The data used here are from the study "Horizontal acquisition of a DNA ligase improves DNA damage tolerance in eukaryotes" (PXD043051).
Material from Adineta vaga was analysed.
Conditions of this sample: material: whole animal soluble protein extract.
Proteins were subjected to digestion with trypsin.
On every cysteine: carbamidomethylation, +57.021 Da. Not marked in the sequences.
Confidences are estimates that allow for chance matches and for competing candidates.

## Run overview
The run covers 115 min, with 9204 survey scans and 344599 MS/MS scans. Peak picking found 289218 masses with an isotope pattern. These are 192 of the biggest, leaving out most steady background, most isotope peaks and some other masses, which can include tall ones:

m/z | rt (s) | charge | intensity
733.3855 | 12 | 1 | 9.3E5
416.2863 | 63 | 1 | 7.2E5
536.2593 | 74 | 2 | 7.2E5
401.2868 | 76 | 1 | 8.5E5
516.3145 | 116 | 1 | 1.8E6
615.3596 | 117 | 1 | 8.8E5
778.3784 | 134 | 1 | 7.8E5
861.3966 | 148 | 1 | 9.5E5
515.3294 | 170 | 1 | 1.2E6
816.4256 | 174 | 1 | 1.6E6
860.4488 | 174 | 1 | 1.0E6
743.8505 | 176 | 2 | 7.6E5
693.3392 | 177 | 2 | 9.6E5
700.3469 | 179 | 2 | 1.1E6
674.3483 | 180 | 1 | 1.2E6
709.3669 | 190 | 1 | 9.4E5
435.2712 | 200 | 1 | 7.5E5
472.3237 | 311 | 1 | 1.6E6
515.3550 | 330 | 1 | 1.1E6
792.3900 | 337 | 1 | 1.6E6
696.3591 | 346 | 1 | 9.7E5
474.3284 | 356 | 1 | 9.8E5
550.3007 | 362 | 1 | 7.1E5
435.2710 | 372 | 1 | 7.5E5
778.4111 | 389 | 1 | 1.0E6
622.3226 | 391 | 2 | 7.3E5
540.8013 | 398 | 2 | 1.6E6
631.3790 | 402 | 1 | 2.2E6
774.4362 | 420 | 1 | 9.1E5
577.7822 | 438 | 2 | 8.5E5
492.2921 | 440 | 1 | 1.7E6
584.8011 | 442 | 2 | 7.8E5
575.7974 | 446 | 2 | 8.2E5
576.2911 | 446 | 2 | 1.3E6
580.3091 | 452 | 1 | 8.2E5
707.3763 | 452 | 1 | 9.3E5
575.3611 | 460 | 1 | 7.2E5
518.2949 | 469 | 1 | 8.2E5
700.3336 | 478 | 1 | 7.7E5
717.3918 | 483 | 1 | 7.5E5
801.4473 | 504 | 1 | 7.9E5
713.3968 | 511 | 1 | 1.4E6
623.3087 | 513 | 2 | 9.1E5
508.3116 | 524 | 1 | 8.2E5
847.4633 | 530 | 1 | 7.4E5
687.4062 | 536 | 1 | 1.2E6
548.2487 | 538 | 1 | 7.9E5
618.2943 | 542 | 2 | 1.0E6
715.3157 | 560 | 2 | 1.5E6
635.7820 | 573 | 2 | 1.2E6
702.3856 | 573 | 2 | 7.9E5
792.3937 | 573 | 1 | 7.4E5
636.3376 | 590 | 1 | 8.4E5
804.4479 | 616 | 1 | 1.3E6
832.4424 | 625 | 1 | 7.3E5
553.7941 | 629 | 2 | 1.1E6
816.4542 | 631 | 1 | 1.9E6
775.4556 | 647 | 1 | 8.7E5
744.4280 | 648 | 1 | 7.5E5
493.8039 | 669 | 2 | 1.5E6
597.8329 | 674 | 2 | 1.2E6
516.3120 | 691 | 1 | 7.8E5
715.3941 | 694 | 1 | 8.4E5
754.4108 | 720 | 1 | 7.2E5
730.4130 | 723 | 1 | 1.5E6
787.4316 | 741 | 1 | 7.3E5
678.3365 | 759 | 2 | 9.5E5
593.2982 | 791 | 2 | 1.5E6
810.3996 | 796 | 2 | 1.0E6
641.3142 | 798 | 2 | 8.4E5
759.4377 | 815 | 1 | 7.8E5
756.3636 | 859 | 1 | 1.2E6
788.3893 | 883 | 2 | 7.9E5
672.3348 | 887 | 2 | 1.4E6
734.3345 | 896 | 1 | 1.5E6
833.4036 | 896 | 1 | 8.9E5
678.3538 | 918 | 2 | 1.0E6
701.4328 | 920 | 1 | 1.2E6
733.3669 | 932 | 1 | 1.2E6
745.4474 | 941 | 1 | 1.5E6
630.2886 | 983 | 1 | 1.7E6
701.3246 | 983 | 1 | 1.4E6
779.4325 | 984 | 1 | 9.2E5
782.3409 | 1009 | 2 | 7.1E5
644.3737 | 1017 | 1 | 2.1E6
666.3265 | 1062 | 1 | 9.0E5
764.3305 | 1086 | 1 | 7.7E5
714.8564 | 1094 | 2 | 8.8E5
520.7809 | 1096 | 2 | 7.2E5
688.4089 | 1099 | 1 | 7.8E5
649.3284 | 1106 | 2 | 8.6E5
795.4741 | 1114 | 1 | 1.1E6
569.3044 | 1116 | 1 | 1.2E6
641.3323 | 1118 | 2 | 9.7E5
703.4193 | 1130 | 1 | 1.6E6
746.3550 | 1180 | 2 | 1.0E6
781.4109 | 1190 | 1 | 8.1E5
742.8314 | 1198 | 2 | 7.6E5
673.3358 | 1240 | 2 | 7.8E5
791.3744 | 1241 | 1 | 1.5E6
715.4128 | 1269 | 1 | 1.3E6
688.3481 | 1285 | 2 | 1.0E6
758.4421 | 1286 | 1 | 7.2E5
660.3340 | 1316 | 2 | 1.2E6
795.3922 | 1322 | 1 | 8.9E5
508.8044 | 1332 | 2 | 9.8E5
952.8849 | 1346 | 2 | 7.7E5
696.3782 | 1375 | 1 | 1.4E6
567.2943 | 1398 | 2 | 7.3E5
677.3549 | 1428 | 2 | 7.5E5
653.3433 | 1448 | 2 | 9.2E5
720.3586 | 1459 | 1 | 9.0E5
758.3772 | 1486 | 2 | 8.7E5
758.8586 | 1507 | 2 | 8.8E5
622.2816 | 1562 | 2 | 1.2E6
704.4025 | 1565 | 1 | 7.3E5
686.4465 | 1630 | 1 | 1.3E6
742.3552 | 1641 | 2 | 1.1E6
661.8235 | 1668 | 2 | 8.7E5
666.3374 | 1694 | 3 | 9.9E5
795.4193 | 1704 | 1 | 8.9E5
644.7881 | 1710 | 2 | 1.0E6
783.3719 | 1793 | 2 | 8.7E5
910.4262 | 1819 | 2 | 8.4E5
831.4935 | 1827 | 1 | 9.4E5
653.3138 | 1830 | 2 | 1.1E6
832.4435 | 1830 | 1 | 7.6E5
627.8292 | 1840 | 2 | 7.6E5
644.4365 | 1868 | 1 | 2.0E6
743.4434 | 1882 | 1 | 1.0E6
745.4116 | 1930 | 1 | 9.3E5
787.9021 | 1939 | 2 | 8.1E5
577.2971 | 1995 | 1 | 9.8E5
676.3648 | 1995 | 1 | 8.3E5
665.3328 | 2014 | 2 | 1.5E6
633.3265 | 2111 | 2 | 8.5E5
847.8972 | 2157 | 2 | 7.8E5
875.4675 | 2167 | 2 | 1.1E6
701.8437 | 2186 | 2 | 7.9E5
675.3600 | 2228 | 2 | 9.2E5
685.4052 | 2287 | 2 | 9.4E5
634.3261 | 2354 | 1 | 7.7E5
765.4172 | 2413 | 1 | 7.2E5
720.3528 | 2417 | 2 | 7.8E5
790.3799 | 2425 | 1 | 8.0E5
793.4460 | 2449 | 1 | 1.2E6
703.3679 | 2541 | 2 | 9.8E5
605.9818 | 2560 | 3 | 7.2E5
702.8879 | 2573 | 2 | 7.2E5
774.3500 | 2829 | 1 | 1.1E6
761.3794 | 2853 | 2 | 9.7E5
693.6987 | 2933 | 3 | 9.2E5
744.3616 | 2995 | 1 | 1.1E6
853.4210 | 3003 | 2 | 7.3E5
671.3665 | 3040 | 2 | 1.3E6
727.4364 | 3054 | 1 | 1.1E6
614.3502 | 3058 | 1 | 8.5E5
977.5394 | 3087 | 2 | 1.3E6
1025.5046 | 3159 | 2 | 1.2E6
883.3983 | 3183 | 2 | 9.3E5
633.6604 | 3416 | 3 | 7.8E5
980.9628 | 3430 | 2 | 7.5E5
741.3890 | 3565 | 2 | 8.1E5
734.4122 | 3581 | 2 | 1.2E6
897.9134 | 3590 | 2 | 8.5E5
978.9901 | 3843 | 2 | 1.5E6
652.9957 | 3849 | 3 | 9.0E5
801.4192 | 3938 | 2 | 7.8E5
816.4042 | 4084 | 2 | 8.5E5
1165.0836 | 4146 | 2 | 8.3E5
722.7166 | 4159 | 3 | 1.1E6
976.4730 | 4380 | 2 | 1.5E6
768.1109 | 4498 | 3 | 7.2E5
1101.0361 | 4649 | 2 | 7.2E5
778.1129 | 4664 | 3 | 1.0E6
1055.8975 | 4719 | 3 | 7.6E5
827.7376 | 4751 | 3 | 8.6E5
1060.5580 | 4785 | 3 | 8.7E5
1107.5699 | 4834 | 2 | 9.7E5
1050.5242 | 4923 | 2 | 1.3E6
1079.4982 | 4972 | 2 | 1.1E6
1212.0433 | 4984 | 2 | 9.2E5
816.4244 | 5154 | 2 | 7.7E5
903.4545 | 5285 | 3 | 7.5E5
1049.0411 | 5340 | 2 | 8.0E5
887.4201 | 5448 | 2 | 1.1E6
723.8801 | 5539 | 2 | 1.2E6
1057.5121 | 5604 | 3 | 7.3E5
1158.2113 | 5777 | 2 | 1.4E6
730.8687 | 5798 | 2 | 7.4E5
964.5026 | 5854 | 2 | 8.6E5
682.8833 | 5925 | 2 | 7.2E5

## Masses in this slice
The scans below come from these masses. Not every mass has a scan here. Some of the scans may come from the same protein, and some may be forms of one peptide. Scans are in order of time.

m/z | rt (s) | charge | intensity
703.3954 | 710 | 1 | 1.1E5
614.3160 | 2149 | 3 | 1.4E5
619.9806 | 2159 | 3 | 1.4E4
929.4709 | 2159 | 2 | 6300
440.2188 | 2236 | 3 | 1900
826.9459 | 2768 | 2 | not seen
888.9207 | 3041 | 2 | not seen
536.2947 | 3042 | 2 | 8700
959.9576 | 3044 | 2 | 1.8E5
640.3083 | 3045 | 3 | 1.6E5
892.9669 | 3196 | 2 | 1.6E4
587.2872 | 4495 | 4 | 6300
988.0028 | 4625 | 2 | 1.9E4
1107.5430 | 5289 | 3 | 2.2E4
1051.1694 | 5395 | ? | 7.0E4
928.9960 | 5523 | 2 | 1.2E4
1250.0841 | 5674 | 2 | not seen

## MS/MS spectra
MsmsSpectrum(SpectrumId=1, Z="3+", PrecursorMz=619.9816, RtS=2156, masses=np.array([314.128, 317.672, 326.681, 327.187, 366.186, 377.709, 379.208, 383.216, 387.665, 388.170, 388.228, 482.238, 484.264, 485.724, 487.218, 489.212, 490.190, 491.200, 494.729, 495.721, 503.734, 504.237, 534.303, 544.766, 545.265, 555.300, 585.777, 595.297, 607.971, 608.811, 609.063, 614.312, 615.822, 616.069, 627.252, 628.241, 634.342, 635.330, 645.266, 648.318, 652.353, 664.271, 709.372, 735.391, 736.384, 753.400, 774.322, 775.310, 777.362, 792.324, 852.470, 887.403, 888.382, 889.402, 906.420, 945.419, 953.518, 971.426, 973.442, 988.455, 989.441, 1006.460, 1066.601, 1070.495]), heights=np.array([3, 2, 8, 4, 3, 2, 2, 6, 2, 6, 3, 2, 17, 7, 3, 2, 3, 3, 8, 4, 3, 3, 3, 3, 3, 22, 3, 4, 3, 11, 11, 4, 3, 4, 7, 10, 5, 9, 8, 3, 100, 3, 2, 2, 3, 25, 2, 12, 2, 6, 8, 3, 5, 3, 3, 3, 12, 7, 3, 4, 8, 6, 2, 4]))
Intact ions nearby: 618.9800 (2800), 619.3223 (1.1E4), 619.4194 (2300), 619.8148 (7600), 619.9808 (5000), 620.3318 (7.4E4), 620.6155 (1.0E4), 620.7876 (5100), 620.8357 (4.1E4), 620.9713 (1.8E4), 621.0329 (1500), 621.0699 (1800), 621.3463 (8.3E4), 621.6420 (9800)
Fragment annotation: 383.216 = y3 +HAR, 484.264 = y4 +T, 555.300 = y5 +A, 652.353 = y6 +P, 326.681 = y6++, 753.400 = y7 +T, 852.470 = y8 +V, 953.518 = y9 +T, 1066.601 = y10 +I, 645.266 = b5, 792.324 = b6 +F, 1006.460 = b8 +IT, 503.734 = b8++, 366.186 = y3-NH3, 634.342 = y6-H2O, 635.330 = y6-NH3, 317.672 = y6-H2O++, 735.391 = y7-H2O, 490.190 = b4-H2O, 627.252 = b5-H2O, 628.241 = b5-NH3, 314.128 = b5-H2O++, 774.322 = b6-H2O, 775.310 = b6-NH3, 387.665 = b6-H2O++, 887.403 = b7-H2O, 888.382 = b7-NH3, 988.455 = b8-H2O, 989.441 = b8-NH3, 494.729 = b8-H2O++, 504.237 = b8++ 13C
Likeliest peptide: QTDYHFITVTPATHAR
Conf.: 99%

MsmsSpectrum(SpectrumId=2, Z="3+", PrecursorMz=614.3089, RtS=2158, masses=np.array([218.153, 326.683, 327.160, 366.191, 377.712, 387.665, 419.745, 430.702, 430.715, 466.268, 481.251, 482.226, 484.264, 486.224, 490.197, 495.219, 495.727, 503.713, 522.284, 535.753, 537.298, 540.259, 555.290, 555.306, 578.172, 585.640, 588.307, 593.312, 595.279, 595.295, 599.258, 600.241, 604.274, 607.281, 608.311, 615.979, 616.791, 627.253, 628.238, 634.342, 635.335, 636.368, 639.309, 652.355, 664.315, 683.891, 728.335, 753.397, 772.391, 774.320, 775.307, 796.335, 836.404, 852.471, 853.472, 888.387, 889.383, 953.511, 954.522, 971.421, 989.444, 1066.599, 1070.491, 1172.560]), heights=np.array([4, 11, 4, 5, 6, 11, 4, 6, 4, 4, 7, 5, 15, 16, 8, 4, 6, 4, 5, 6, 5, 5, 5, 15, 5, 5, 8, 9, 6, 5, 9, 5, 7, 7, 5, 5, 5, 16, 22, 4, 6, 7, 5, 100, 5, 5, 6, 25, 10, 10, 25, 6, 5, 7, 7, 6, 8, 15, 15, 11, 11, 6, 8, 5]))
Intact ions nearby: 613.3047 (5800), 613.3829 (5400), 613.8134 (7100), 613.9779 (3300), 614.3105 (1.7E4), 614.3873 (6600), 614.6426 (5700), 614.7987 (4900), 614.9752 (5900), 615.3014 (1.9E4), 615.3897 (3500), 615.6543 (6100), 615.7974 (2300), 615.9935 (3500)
Against scan 1, this peptide measures about 17.02 Da lighter. Shared peaks include that scan's y4, y5, y6, y6++, y7, y8, y9 and y10. Moved by the same mass, divided by the ion's charge: scan 1's b5 to 628.238, b6 to 775.307, b8 to 989.444, b8++ to 495.219.
Fragment annotation: 484.264 = y4, 555.306 = y5 +A, 652.355 = y6 +P, 326.683 = y6++, 753.397 = y7 +T, 852.471 = y8 +V, 953.511 = y9 +T, 1066.599 = y10 +I, 628.238 = b5, 775.307 = b6 +F, 888.387 = b7 +I, 989.444 = b8 +T, 495.219 = b8++, 595.279 = b10++ +VT, 366.191 = y3-NH3, 537.298 = y5-H2O, 634.342 = y6-H2O, 635.335 = y6-NH3, 971.421 = b8-H2O, 486.224 = b8-H2O++, 1070.491 = b9-H2O, 535.753 = b9-H2O++, 600.241 = a5, 608.311 = prec-H2O+++, 853.472 = y8 13C, 954.522 = y9 13C
Likeliest peptide: [Gln->pyro-Glu]-QTDYHFITVTPATHAR
Conf.: 99%

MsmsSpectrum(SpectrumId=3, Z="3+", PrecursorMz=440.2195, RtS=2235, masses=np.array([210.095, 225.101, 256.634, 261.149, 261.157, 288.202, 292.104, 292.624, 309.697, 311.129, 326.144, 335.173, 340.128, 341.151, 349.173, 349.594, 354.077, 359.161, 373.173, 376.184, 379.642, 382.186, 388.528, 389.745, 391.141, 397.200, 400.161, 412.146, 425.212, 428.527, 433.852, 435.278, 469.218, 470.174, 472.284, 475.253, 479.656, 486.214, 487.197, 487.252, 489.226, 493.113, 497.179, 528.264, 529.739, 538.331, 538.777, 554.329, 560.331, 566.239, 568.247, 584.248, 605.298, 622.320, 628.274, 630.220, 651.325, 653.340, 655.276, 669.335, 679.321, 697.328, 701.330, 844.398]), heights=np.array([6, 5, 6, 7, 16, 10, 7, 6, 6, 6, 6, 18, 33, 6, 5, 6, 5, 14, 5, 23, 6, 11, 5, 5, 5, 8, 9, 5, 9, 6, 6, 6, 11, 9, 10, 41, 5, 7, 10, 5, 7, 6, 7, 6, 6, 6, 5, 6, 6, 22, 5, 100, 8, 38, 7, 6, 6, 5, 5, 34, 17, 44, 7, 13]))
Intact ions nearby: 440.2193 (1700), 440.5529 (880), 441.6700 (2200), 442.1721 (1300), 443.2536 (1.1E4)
Fragment annotation: 261.157 = y2 +NK, 376.184 = y3 +D, 475.253 = y4 +V, 622.320 = y5 +F, 382.186 = b3 +PFH, 469.218 = b4 +S, 584.248 = b5 +D, 292.624 = b5++, 697.328 = b6 +L, 349.173 = b6++, 844.398 = b7 +F, 359.161 = y3-NH3, 605.298 = y5-NH3, 566.239 = b5-H2O, 679.321 = b6-H2O, 669.335 = a6, 340.128 = int HSD, 487.197 = int FHSD
Likeliest peptide: PFHSDLFVDNK
Conf.: 99%

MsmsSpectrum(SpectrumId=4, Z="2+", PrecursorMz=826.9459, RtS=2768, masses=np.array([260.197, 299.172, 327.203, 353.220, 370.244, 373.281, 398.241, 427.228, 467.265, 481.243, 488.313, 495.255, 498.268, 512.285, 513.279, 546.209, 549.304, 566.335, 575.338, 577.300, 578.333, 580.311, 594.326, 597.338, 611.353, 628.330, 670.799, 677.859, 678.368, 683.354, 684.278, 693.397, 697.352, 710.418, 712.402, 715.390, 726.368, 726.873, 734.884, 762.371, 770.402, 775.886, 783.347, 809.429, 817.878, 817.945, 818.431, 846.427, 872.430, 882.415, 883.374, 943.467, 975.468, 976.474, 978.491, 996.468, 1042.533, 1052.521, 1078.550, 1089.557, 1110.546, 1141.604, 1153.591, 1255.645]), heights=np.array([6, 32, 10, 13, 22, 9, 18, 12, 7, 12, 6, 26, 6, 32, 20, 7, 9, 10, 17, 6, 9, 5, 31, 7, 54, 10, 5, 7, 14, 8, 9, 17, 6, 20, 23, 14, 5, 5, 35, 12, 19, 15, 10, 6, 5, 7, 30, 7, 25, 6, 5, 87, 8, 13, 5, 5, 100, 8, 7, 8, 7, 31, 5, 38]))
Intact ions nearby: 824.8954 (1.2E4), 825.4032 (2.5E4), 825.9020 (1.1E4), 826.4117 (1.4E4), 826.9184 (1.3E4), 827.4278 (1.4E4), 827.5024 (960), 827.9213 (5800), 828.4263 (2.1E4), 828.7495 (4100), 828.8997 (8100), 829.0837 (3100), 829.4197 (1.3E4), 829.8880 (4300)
Fragment annotation: 260.197 = y2 +LK, 373.281 = y3 +L, 488.313 = y4 +D, 575.338 = y5 +S, 712.402 = y6 +H, 872.430 = y7 +C, 943.467 = y8 +A, 1042.533 = y9 +V, 1141.604 = y10 +V, 1255.645 = y11 +N, 628.330 = y11++, 677.859 = y12++ +V, 734.884 = y13++ +N, 770.402 = y14++ +A, 299.172 = b3 +LAN, 398.241 = b4 +V, 512.285 = b5 +N, 611.353 = b6 +V, 710.418 = b7 +V, 1078.550 = b10 +ACH, 697.352 = b13++ +SDL, 726.368 = y13-NH3++, 495.255 = b5-NH3, 594.326 = b6-NH3, 693.397 = b7-NH3, 370.244 = a4, 817.945 = prec-H2O++, 818.431 = prec-NH3++, 427.228 = int NVNV, 726.873 = y13-NH3++ 13C
Likeliest peptide: LANVNVVACHSDLLK
Conf.: 99%

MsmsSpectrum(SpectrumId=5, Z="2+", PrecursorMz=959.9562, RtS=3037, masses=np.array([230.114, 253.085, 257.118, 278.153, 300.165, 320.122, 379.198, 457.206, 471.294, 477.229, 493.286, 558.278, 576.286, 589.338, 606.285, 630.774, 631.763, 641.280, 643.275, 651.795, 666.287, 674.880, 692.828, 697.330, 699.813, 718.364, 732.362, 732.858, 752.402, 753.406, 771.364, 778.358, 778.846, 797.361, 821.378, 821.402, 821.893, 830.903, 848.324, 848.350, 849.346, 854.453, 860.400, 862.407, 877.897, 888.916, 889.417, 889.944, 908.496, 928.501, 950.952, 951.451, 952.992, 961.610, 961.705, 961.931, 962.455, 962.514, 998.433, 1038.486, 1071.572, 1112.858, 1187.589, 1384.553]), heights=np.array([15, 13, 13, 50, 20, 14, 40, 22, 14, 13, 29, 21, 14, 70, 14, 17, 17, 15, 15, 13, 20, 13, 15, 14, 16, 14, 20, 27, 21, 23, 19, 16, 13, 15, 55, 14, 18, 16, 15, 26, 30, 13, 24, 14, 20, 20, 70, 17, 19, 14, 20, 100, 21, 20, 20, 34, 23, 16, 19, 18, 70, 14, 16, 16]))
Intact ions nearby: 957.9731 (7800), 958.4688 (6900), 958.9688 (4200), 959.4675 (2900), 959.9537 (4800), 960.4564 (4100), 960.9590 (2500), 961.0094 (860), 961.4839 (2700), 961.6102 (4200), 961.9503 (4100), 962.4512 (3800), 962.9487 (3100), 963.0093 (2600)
Fragment annotation: 278.153 = y2 +MK, 379.198 = y3 +T, 589.338 = y5 +PI, 752.402 = y6 +Y, 908.496 = y7 +R, 1071.572 = y8 +Y, 860.400 = y13++, 888.916 = y14++ +G, 457.206 = b5, 848.350 = b8 +FED, 821.378 = b14++, 877.897 = b15-H2O++, 950.952 = prec-H2O++, 951.451 = prec-NH3++
Likeliest peptide: AAGQEFEDYRYPITMK
Conf.: 99%

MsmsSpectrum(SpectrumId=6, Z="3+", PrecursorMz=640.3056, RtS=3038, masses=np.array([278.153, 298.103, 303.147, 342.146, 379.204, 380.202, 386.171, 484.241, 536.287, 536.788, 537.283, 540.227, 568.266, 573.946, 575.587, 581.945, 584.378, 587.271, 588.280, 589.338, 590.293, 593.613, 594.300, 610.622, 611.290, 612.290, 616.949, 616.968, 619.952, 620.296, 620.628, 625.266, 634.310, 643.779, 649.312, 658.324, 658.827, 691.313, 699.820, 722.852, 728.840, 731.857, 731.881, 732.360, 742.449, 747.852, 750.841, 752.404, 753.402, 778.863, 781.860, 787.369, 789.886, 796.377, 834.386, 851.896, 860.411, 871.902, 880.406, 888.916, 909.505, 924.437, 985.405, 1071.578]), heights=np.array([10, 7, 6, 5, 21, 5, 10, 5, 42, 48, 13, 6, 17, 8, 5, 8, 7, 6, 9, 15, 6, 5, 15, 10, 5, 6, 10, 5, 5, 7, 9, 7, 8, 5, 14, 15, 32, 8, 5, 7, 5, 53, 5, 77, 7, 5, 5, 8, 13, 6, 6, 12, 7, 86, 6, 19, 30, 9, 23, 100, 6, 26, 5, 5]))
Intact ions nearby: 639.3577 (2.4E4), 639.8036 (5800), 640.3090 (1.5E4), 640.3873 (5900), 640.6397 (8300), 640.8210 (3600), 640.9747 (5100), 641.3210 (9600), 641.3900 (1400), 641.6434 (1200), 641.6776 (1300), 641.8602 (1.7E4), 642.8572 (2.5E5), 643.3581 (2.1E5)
The same neutral mass as scan 5, at another charge and at about the same time. The peaks in common include scan 5's y2, y3, y5, y6, y8, y13++ and y14++.
Fragment annotation: 278.153 = y2 +MK, 379.204 = y3 +T, 589.338 = y5 +PI, 752.404 = y6 +Y, 1071.578 = y8 +YR, 536.287 = y8++, 658.324 = y10++ +ED, 731.857 = y11++ +F, 796.377 = y12++ +E, 860.411 = y13++ +Q, 888.916 = y14++ +G, 924.437 = y15++ +A, 649.312 = y10-H2O++, 722.852 = y11-H2O++, 787.369 = y12-H2O++, 851.896 = y13-NH3++, 880.406 = y14-NH3++, 634.310 = prec-H2O+++, 536.788 = y8++ 13C, 732.360 = y11++ 13C
Likeliest peptide: AAGQEFEDYRYPITMK
Conf.: 99%

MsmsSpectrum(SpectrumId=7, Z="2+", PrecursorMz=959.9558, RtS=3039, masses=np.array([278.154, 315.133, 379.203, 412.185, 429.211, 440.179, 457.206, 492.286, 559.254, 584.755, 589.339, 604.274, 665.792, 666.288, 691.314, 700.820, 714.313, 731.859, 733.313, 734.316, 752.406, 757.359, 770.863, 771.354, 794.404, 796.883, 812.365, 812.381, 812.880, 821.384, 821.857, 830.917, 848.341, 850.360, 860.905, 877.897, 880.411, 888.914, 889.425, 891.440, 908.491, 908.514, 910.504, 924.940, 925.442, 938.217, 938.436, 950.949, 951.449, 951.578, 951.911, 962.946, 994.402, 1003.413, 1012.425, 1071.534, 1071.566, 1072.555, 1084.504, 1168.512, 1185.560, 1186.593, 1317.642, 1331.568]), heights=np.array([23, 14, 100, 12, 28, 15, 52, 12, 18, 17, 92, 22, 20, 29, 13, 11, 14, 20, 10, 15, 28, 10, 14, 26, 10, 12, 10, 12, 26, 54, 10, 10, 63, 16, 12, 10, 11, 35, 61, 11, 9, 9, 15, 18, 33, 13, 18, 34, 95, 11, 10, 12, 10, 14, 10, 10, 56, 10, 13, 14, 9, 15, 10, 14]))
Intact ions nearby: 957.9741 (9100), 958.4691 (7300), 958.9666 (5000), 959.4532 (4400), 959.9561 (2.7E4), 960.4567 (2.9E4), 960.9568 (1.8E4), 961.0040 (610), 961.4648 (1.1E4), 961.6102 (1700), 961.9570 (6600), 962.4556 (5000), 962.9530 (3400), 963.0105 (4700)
Same precursor as scan 5 and at about the same time. Shared peaks include scan 5's b14++, y2, y3, y5, y6, y7, y8 and y14++.
Fragment annotation: 278.154 = y2 +MK, 379.203 = y3 +T, 492.286 = y4 +I, 589.339 = y5 +P, 752.406 = y6 +Y, 908.491 = y7 +R, 1071.566 = y8 +Y, 1186.593 = y9 +D, 731.859 = y11++ +FE, 888.914 = y14++ +GQE, 457.206 = b5, 604.274 = b6 +F, 733.313 = b7 +E, 848.341 = b8 +D, 665.792 = b11++ +YRY, 714.313 = b12++ +P, 770.863 = b13++ +I, 821.384 = b14++ +T, 880.411 = y14-NH3++, 440.179 = b5-NH3, 812.381 = b14-H2O++, 812.880 = b14-NH3++, 877.897 = b15-H2O++, 429.211 = a5, 950.949 = prec-H2O++, 951.449 = prec-NH3++, 315.133 = int GQE, 666.288 = b11++ 13C
Likeliest peptide: AAGQEFEDYRYPITMK
Conf.: 99%

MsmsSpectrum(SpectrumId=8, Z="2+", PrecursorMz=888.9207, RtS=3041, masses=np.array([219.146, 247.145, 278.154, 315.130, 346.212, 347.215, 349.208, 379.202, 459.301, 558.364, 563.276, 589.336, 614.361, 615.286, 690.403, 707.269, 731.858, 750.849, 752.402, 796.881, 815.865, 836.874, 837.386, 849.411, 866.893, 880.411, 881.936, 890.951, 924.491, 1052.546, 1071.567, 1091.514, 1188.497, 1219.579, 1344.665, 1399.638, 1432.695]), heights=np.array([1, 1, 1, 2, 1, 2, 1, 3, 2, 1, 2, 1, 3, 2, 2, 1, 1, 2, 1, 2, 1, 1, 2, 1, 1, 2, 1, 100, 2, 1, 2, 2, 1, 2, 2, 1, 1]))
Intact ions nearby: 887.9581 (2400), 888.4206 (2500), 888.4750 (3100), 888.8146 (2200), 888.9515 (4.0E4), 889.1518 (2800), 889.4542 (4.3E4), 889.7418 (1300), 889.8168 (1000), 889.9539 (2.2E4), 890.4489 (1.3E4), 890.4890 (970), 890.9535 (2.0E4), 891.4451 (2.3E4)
Compared with scan 6, this peptide measures about 142.07 Da lighter. The peaks in common include scan 6's y2, y3, y5, y6, y8 and y11++.
Fragment annotation: 278.154 = y2 +MK, 379.202 = y3 +T, 589.336 = y5 +PI, 752.402 = y6 +Y, 1071.567 = y8 +YR, 731.858 = y11++ +FED, 315.130 = b3 +GQE, 1188.497 = b9, 815.865 = b13++, 880.411 = prec-NH3++
Likeliest peptide: GQEFEDYRYPITMK
Conf.: 90%

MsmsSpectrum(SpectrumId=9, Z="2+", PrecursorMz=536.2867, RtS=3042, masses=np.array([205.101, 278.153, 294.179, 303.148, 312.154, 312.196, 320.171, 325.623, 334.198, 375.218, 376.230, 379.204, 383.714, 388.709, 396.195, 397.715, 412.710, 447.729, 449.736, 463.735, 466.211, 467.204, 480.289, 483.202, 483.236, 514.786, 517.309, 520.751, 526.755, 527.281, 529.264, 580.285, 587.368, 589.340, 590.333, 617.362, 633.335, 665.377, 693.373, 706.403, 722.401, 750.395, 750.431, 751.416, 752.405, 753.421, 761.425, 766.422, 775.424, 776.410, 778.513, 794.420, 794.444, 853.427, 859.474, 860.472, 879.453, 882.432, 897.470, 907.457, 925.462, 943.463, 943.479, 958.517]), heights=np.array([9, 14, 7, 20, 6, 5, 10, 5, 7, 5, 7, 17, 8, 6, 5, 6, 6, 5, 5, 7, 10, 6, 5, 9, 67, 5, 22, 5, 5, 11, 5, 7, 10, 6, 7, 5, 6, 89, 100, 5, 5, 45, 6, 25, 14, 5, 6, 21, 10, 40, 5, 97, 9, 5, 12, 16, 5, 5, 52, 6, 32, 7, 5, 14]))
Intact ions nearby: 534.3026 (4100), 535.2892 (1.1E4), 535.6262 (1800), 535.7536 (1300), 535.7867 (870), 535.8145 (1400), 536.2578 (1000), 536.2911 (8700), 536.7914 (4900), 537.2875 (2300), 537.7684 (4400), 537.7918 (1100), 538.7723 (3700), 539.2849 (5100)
Against scan 8, this peptide measures about 705.27 Da lighter. Recurring here: scan 8's y2, y3, y5 and y6. Moved by the same mass: that scan's b9 to 483.236 (b3 here).
Fragment annotation: 278.153 = y2 +MK, 379.204 = y3 +T, 589.340 = y5 +PI, 752.405 = y6 +Y, 320.171 = b2 +YR, 483.236 = b3 +Y, 580.285 = b4 +P, 693.373 = b5 +I, 794.420 = b6 +T, 397.715 = b6++, 925.462 = b7 +M, 303.148 = b2-NH3, 466.211 = b3-NH3, 776.410 = b6-H2O, 388.709 = b6-H2O++, 907.457 = b7-H2O, 665.377 = a5, 766.422 = a6, 897.470 = a7, 527.281 = prec-H2O++
Likeliest peptide: YRYPITMK
Conf.: 99%

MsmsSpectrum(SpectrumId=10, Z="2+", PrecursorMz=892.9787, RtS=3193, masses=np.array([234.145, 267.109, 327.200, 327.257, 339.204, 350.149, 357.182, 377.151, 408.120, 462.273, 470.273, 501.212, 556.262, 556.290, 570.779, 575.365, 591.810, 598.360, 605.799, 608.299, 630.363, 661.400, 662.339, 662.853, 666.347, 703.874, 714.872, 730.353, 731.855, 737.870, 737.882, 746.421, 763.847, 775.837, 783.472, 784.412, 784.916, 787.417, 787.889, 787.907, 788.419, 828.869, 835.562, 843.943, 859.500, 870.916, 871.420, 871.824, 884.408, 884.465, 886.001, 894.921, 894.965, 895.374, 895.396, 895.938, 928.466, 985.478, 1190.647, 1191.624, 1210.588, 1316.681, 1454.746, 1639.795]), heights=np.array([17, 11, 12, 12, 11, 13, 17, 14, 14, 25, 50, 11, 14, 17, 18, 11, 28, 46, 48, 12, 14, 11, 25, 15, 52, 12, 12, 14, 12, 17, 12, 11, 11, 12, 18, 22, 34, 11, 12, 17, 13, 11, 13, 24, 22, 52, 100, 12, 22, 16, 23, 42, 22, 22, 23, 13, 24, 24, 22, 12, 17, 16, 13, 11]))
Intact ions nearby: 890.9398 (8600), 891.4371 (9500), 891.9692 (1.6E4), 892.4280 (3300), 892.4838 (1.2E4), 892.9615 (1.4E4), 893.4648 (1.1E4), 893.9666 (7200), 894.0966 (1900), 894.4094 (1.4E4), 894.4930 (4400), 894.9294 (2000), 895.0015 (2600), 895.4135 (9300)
Fragment annotation: 462.273 = y4, 575.365 = y5 +I, 470.273 = b4, 928.466 = b9, 985.478 = b10 +G, 1210.588 = b13 +PGA, 605.799 = b13++, 662.339 = b14++ +I, 1454.746 = b15 +M, 784.412 = b16++ +L, 884.465 = prec-NH3++, 339.204 = int PGAI, 784.916 = b16++ 13C
Likeliest peptide: RVVDIGCGAGPGAIMLAK
Conf.: 90%

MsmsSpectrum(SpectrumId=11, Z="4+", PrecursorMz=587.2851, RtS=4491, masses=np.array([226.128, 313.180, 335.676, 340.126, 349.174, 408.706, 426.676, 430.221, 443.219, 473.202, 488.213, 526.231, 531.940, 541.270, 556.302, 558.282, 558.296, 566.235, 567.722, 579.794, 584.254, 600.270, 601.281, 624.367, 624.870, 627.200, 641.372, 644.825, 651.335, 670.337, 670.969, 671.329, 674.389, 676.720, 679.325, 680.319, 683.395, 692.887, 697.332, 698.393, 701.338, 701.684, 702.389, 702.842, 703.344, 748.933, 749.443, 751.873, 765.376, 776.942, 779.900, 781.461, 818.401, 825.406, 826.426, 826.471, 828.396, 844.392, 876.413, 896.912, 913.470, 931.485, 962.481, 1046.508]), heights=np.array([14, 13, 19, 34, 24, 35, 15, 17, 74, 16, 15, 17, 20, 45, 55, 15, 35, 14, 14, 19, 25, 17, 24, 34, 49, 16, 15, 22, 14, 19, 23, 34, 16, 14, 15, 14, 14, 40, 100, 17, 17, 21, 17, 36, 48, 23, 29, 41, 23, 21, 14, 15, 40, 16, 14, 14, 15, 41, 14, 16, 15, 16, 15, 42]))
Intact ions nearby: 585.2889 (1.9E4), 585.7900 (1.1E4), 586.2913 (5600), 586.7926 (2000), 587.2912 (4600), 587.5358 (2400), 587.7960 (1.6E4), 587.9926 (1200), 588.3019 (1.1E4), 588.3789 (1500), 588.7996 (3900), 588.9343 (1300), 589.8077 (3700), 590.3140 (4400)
Against scan 3, the neutral mass is about 1027.47 Da heavier. Shared peaks include scan 3's b5, b6, b6++ and b7.
Fragment annotation: 443.219 = y3 +MHR, 556.302 = y4 +L, 671.329 = y5 +D, 818.401 = y6 +F, 931.485 = y7 +L, 1046.508 = y8 +D, 644.825 = y10++ +NK, 430.221 = y10+++, 751.873 = y12++ +VD, 825.406 = y13++ +F, 701.338 = y17+++, 584.254 = b5, 697.332 = b6 +L, 349.174 = b6++, 844.392 = b7 +F, 913.470 = y7-H2O, 566.235 = b5-H2O, 679.325 = b6-H2O, 340.126 = int HSD, 473.202 = int DNKD
Likeliest peptide: PFHSDLFVDNKDLFDLMHR
Conf.: 99%

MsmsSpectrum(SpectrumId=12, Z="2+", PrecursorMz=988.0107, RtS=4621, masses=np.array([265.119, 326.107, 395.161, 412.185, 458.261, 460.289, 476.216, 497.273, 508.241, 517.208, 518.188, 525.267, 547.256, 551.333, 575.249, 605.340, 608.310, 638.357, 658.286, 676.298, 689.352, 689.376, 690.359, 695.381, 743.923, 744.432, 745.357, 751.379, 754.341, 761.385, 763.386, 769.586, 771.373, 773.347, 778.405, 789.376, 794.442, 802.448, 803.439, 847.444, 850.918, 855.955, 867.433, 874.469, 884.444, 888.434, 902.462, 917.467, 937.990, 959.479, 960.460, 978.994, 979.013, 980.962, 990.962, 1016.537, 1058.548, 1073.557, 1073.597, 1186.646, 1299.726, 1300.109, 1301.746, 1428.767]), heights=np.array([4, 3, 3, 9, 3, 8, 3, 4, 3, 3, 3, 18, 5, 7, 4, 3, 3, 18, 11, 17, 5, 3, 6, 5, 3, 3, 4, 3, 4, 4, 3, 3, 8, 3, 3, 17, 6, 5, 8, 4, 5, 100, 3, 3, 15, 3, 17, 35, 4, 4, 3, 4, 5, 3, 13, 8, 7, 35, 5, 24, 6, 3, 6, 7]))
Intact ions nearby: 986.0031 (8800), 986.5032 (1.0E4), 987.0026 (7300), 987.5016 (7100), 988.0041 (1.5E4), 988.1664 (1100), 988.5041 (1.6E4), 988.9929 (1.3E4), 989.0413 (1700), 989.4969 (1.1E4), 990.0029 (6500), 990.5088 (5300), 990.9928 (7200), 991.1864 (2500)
Fragment annotation: 460.289 = y4, 689.352 = y6 +ND, 802.448 = y7 +I, 917.467 = y8 +D, 1016.537 = y9 +V, 1073.557 = y10 +G, 1186.646 = y11 +L, 1299.726 = y12 +I, 1428.767 = y13 +E, 855.955 = y16++ +PNA, 265.119 = b2 +TY, 476.216 = b4 +PN, 547.256 = b5 +A, 676.298 = b6 +E, 789.376 = b7 +I, 902.462 = b8 +L, 959.479 = b9 +G, 1058.548 = b10 +V, 847.444 = y16-NH3++, 658.286 = b6-H2O, 771.373 = b7-H2O, 884.444 = b8-H2O, 761.385 = a7, 874.469 = a8, 979.013 = prec-H2O++, 412.185 = int PNAE, 525.267 = int PNAEI
Likeliest peptide: TYPNAEILGVDINDTALR
Conf.: 99%

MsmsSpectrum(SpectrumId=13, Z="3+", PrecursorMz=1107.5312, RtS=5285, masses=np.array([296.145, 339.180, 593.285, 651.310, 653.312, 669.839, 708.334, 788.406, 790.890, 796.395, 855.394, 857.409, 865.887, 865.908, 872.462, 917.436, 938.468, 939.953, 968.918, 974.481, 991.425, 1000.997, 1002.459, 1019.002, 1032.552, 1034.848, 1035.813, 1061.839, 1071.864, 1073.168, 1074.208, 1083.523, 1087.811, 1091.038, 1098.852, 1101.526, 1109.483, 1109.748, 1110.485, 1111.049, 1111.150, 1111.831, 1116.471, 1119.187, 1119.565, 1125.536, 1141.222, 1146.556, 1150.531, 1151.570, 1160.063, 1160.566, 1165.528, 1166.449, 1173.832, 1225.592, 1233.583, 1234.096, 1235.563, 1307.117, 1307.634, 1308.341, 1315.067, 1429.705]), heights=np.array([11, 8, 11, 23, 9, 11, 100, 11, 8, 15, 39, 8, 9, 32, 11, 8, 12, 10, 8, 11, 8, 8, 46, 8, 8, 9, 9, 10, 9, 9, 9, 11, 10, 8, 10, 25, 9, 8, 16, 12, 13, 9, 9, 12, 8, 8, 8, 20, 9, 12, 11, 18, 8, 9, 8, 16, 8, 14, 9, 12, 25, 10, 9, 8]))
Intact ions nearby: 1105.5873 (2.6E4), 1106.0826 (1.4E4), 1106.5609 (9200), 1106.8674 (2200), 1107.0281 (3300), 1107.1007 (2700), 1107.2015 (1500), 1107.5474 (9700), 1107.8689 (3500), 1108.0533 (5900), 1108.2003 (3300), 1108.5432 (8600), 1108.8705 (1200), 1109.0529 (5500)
Fragment annotation: 651.310 = y5, 708.334 = y6 +G, 855.394 = y7 +F, 1002.459 = y8 +F, 1101.526 = y9 +V, 865.908 = y16++, 938.468 = b17++, 1160.063 = b22++, 1233.583 = b23++ +F, 1307.117 = b24++ +F, 1083.523 = y9-H2O, 669.839 = b12-H2O++, 1000.997 = b19-NH3++, 1151.570 = b22-NH3++, 1160.566 = b22++ 13C
Likeliest peptide: ISSLDNELFLHSAYPTSAADSVFFGPDTYR
Conf.: 60%

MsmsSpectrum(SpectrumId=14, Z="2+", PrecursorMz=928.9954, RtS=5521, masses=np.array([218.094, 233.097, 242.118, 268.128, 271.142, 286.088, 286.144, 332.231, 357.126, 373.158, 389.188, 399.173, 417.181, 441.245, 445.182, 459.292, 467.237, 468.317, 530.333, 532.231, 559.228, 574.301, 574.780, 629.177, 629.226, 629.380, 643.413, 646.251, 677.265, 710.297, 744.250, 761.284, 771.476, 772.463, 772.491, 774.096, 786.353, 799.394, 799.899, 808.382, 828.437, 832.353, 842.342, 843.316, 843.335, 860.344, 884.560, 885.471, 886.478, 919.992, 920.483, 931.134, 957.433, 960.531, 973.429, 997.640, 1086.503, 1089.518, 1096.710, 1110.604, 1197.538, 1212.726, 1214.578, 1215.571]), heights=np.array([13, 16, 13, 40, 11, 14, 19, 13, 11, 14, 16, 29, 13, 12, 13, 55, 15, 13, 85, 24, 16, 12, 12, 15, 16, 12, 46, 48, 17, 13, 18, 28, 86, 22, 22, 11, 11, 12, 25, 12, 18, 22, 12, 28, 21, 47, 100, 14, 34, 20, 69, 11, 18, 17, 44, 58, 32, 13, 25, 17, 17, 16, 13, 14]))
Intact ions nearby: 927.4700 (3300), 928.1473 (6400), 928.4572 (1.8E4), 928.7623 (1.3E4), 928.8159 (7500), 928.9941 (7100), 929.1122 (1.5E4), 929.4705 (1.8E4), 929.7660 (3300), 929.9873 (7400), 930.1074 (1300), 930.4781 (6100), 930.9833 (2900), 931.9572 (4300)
Fragment annotation: 459.292 = y4, 530.333 = y5 +A, 643.413 = y6 +L, 771.476 = y7 +Q, 884.560 = y8 +L, 997.640 = y9 +L, 1096.710 = y10 +V, 885.471 = y16++, 286.144 = b3 +SPT, 417.181 = b4 +M, 646.251 = b6 +ND, 761.284 = b7 +D, 860.344 = b8 +V, 973.429 = b9 +L, 1086.503 = b10 +L, 1214.578 = b11 +Q, 828.437 = y15-NH3++, 268.128 = b3-H2O, 399.173 = b4-H2O, 629.226 = b6-NH3, 744.250 = b7-NH3, 842.342 = b8-H2O, 843.316 = b8-NH3, 1197.538 = b11-NH3, 389.188 = a4, 832.353 = a8, 919.992 = prec-H2O++, 920.483 = prec-NH3++, 233.097 = int TM, 271.142 = int AQA, 441.245 = int QLAQ, 468.317 = int LLQL, 1215.571 = b11 13C
Likeliest peptide: SPTMNDDVLLQLAQAIK
Conf.: 99%

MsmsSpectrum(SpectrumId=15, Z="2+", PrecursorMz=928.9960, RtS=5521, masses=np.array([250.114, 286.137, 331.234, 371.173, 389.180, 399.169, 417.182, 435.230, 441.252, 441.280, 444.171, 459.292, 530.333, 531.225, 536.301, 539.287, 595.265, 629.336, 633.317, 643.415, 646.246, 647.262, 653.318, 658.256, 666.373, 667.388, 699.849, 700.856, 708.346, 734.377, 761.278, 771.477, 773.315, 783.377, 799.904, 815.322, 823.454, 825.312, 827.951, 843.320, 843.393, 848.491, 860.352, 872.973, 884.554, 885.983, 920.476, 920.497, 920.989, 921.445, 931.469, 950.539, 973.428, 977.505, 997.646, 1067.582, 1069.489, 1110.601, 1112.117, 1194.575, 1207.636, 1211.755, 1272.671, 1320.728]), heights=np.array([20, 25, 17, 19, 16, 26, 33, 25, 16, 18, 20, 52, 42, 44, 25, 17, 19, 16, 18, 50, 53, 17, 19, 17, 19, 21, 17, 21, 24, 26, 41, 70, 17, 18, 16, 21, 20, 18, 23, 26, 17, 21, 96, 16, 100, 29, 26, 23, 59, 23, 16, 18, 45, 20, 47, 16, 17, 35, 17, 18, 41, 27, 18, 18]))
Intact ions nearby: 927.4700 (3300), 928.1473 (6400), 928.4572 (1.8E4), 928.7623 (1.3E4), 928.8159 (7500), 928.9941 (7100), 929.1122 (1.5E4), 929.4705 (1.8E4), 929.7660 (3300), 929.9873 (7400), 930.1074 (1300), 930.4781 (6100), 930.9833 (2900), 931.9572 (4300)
The same precursor as scan 14 and at about the same time. Recurring here: scan 14's b8, b9, y4, y5, y6, y7, y8 and y9.
Fragment annotation: 331.234 = y3 +AIK, 459.292 = y4 +Q, 530.333 = y5 +A, 643.415 = y6 +L, 771.477 = y7 +Q, 884.554 = y8 +L, 997.646 = y9 +L, 1211.755 = y11 +DV, 286.137 = b3 +SPT, 417.182 = b4 +M, 531.225 = b5 +N, 646.246 = b6 +D, 761.278 = b7 +D, 860.352 = b8 +V, 973.428 = b9 +L, 441.280 = y4-H2O, 827.951 = y15-H2O++, 399.169 = b4-H2O, 843.320 = b8-NH3, 1069.489 = b10-NH3, 920.476 = prec-NH3++, 444.171 = int NDDV
Likeliest peptide: SPTMNDDVLLQLAQAIK
Conf.: 95%

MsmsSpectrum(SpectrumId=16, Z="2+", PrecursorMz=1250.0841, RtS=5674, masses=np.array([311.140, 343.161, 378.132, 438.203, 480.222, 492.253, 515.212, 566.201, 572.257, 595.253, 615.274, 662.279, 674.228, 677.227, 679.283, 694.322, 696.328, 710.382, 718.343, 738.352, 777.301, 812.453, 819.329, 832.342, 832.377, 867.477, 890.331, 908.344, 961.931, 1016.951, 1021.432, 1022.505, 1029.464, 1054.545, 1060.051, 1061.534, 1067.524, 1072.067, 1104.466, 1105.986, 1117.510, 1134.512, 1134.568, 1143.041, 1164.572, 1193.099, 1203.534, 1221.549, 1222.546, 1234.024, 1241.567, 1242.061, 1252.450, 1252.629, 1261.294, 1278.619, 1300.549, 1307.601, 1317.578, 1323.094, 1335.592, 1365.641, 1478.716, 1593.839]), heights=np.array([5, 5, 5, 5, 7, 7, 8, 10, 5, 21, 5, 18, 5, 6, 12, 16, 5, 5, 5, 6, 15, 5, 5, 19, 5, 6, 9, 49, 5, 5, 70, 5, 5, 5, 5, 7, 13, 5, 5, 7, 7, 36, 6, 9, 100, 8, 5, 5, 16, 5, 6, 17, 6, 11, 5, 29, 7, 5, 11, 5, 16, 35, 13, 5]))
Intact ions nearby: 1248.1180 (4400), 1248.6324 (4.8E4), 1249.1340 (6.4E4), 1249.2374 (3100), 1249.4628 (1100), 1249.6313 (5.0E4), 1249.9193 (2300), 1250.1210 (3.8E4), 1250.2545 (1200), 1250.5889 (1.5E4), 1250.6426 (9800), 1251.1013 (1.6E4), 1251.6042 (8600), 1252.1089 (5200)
Fragment annotation: 480.222 = y4, 595.253 = y5 +D, 694.322 = y6 +V, 1067.524 = y9 +PYL, 1164.572 = y10 +P, 1278.619 = y11 +N, 1365.641 = y12 +S, 1478.716 = y13 +I, 1143.041 = y20++, 343.161 = b3 +DVQ, 515.212 = b5 +GD, 662.279 = b6 +F, 777.301 = b7 +D, 908.344 = b8 +M, 1021.432 = b9 +I, 1134.512 = b10 +I, 1221.549 = b11 +S, 1335.592 = b12 +N, 890.331 = b8-H2O, 1203.534 = b11-H2O, 1317.578 = b12-H2O, 1307.601 = a12, 1241.567 = prec-NH3++, 378.132 = int DFD, 1242.061 = prec-NH3++ 13C
Likeliest peptide: DVQGDFDMIISNPPYLVDSSMR
Conf.: 99%

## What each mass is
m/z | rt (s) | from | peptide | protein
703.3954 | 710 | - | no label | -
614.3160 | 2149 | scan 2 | [Gln->pyro-Glu]-QTDYHFITVTPATHAR | Modification methylase HemK family-like protein (B3G454)
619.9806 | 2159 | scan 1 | QTDYHFITVTPATHAR | Modification methylase HemK family-like protein (B3G454)
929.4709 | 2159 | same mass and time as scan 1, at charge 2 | QTDYHFITVTPATHAR | Modification methylase HemK family-like protein (B3G454)
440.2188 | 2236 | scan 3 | PFHSDLFVDNK | Modification methylase HemK family-like protein (B3G454)
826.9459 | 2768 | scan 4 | LANVNVVACHSDLLK | Modification methylase HemK family-like protein (B3G454)
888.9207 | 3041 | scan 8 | GQEFEDYRYPITMK | Uncharacterized protein (A0A819H844)
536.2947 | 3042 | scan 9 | YRYPITMK | Uncharacterized protein (A0A819H844)
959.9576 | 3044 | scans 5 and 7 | AAGQEFEDYRYPITMK | Uncharacterized protein (A0A819H844)
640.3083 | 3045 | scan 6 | AAGQEFEDYRYPITMK | Uncharacterized protein (A0A819H844)
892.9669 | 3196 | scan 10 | RVVDIGCGAGPGAIMLAK | Modification methylase HemK family-like protein (B3G454)
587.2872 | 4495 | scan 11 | PFHSDLFVDNKDLFDLMHR | Modification methylase HemK family-like protein (B3G454)
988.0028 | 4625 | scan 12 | TYPNAEILGVDINDTALR | Modification methylase HemK family-like protein (B3G454)
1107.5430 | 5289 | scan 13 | ISSLDNELFLHSAYPTSAADSVFFGPDTYR (uncertain) | Modification methylase HemK family-like protein (B3G454), if the peptide is right
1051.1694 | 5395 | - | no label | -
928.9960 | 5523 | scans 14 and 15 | SPTMNDDVLLQLAQAIK | Modification methylase HemK family-like protein (B3G454)
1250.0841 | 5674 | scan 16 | DVQGDFDMIISNPPYLVDSSMR | Modification methylase HemK family-like protein (B3G454)

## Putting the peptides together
- Scans 1, 2, 3, 4, 10, 11, 12, 14, 15 and 16: 8 peptides of Modification methylase HemK family-like protein (B3G454, Adineta vaga). These scans cover residues 2-34, 56-74, 145-180 and 188-224 of its 322 residues. Scan 13 may belong here too.
- Scans 5, 6, 7, 8 and 9: 3 peptides of Uncharacterized protein (KXQ929_LOCUS22311, A0A819H844, Adineta steineri). These scans cover residues 540-555 of its 727 residues.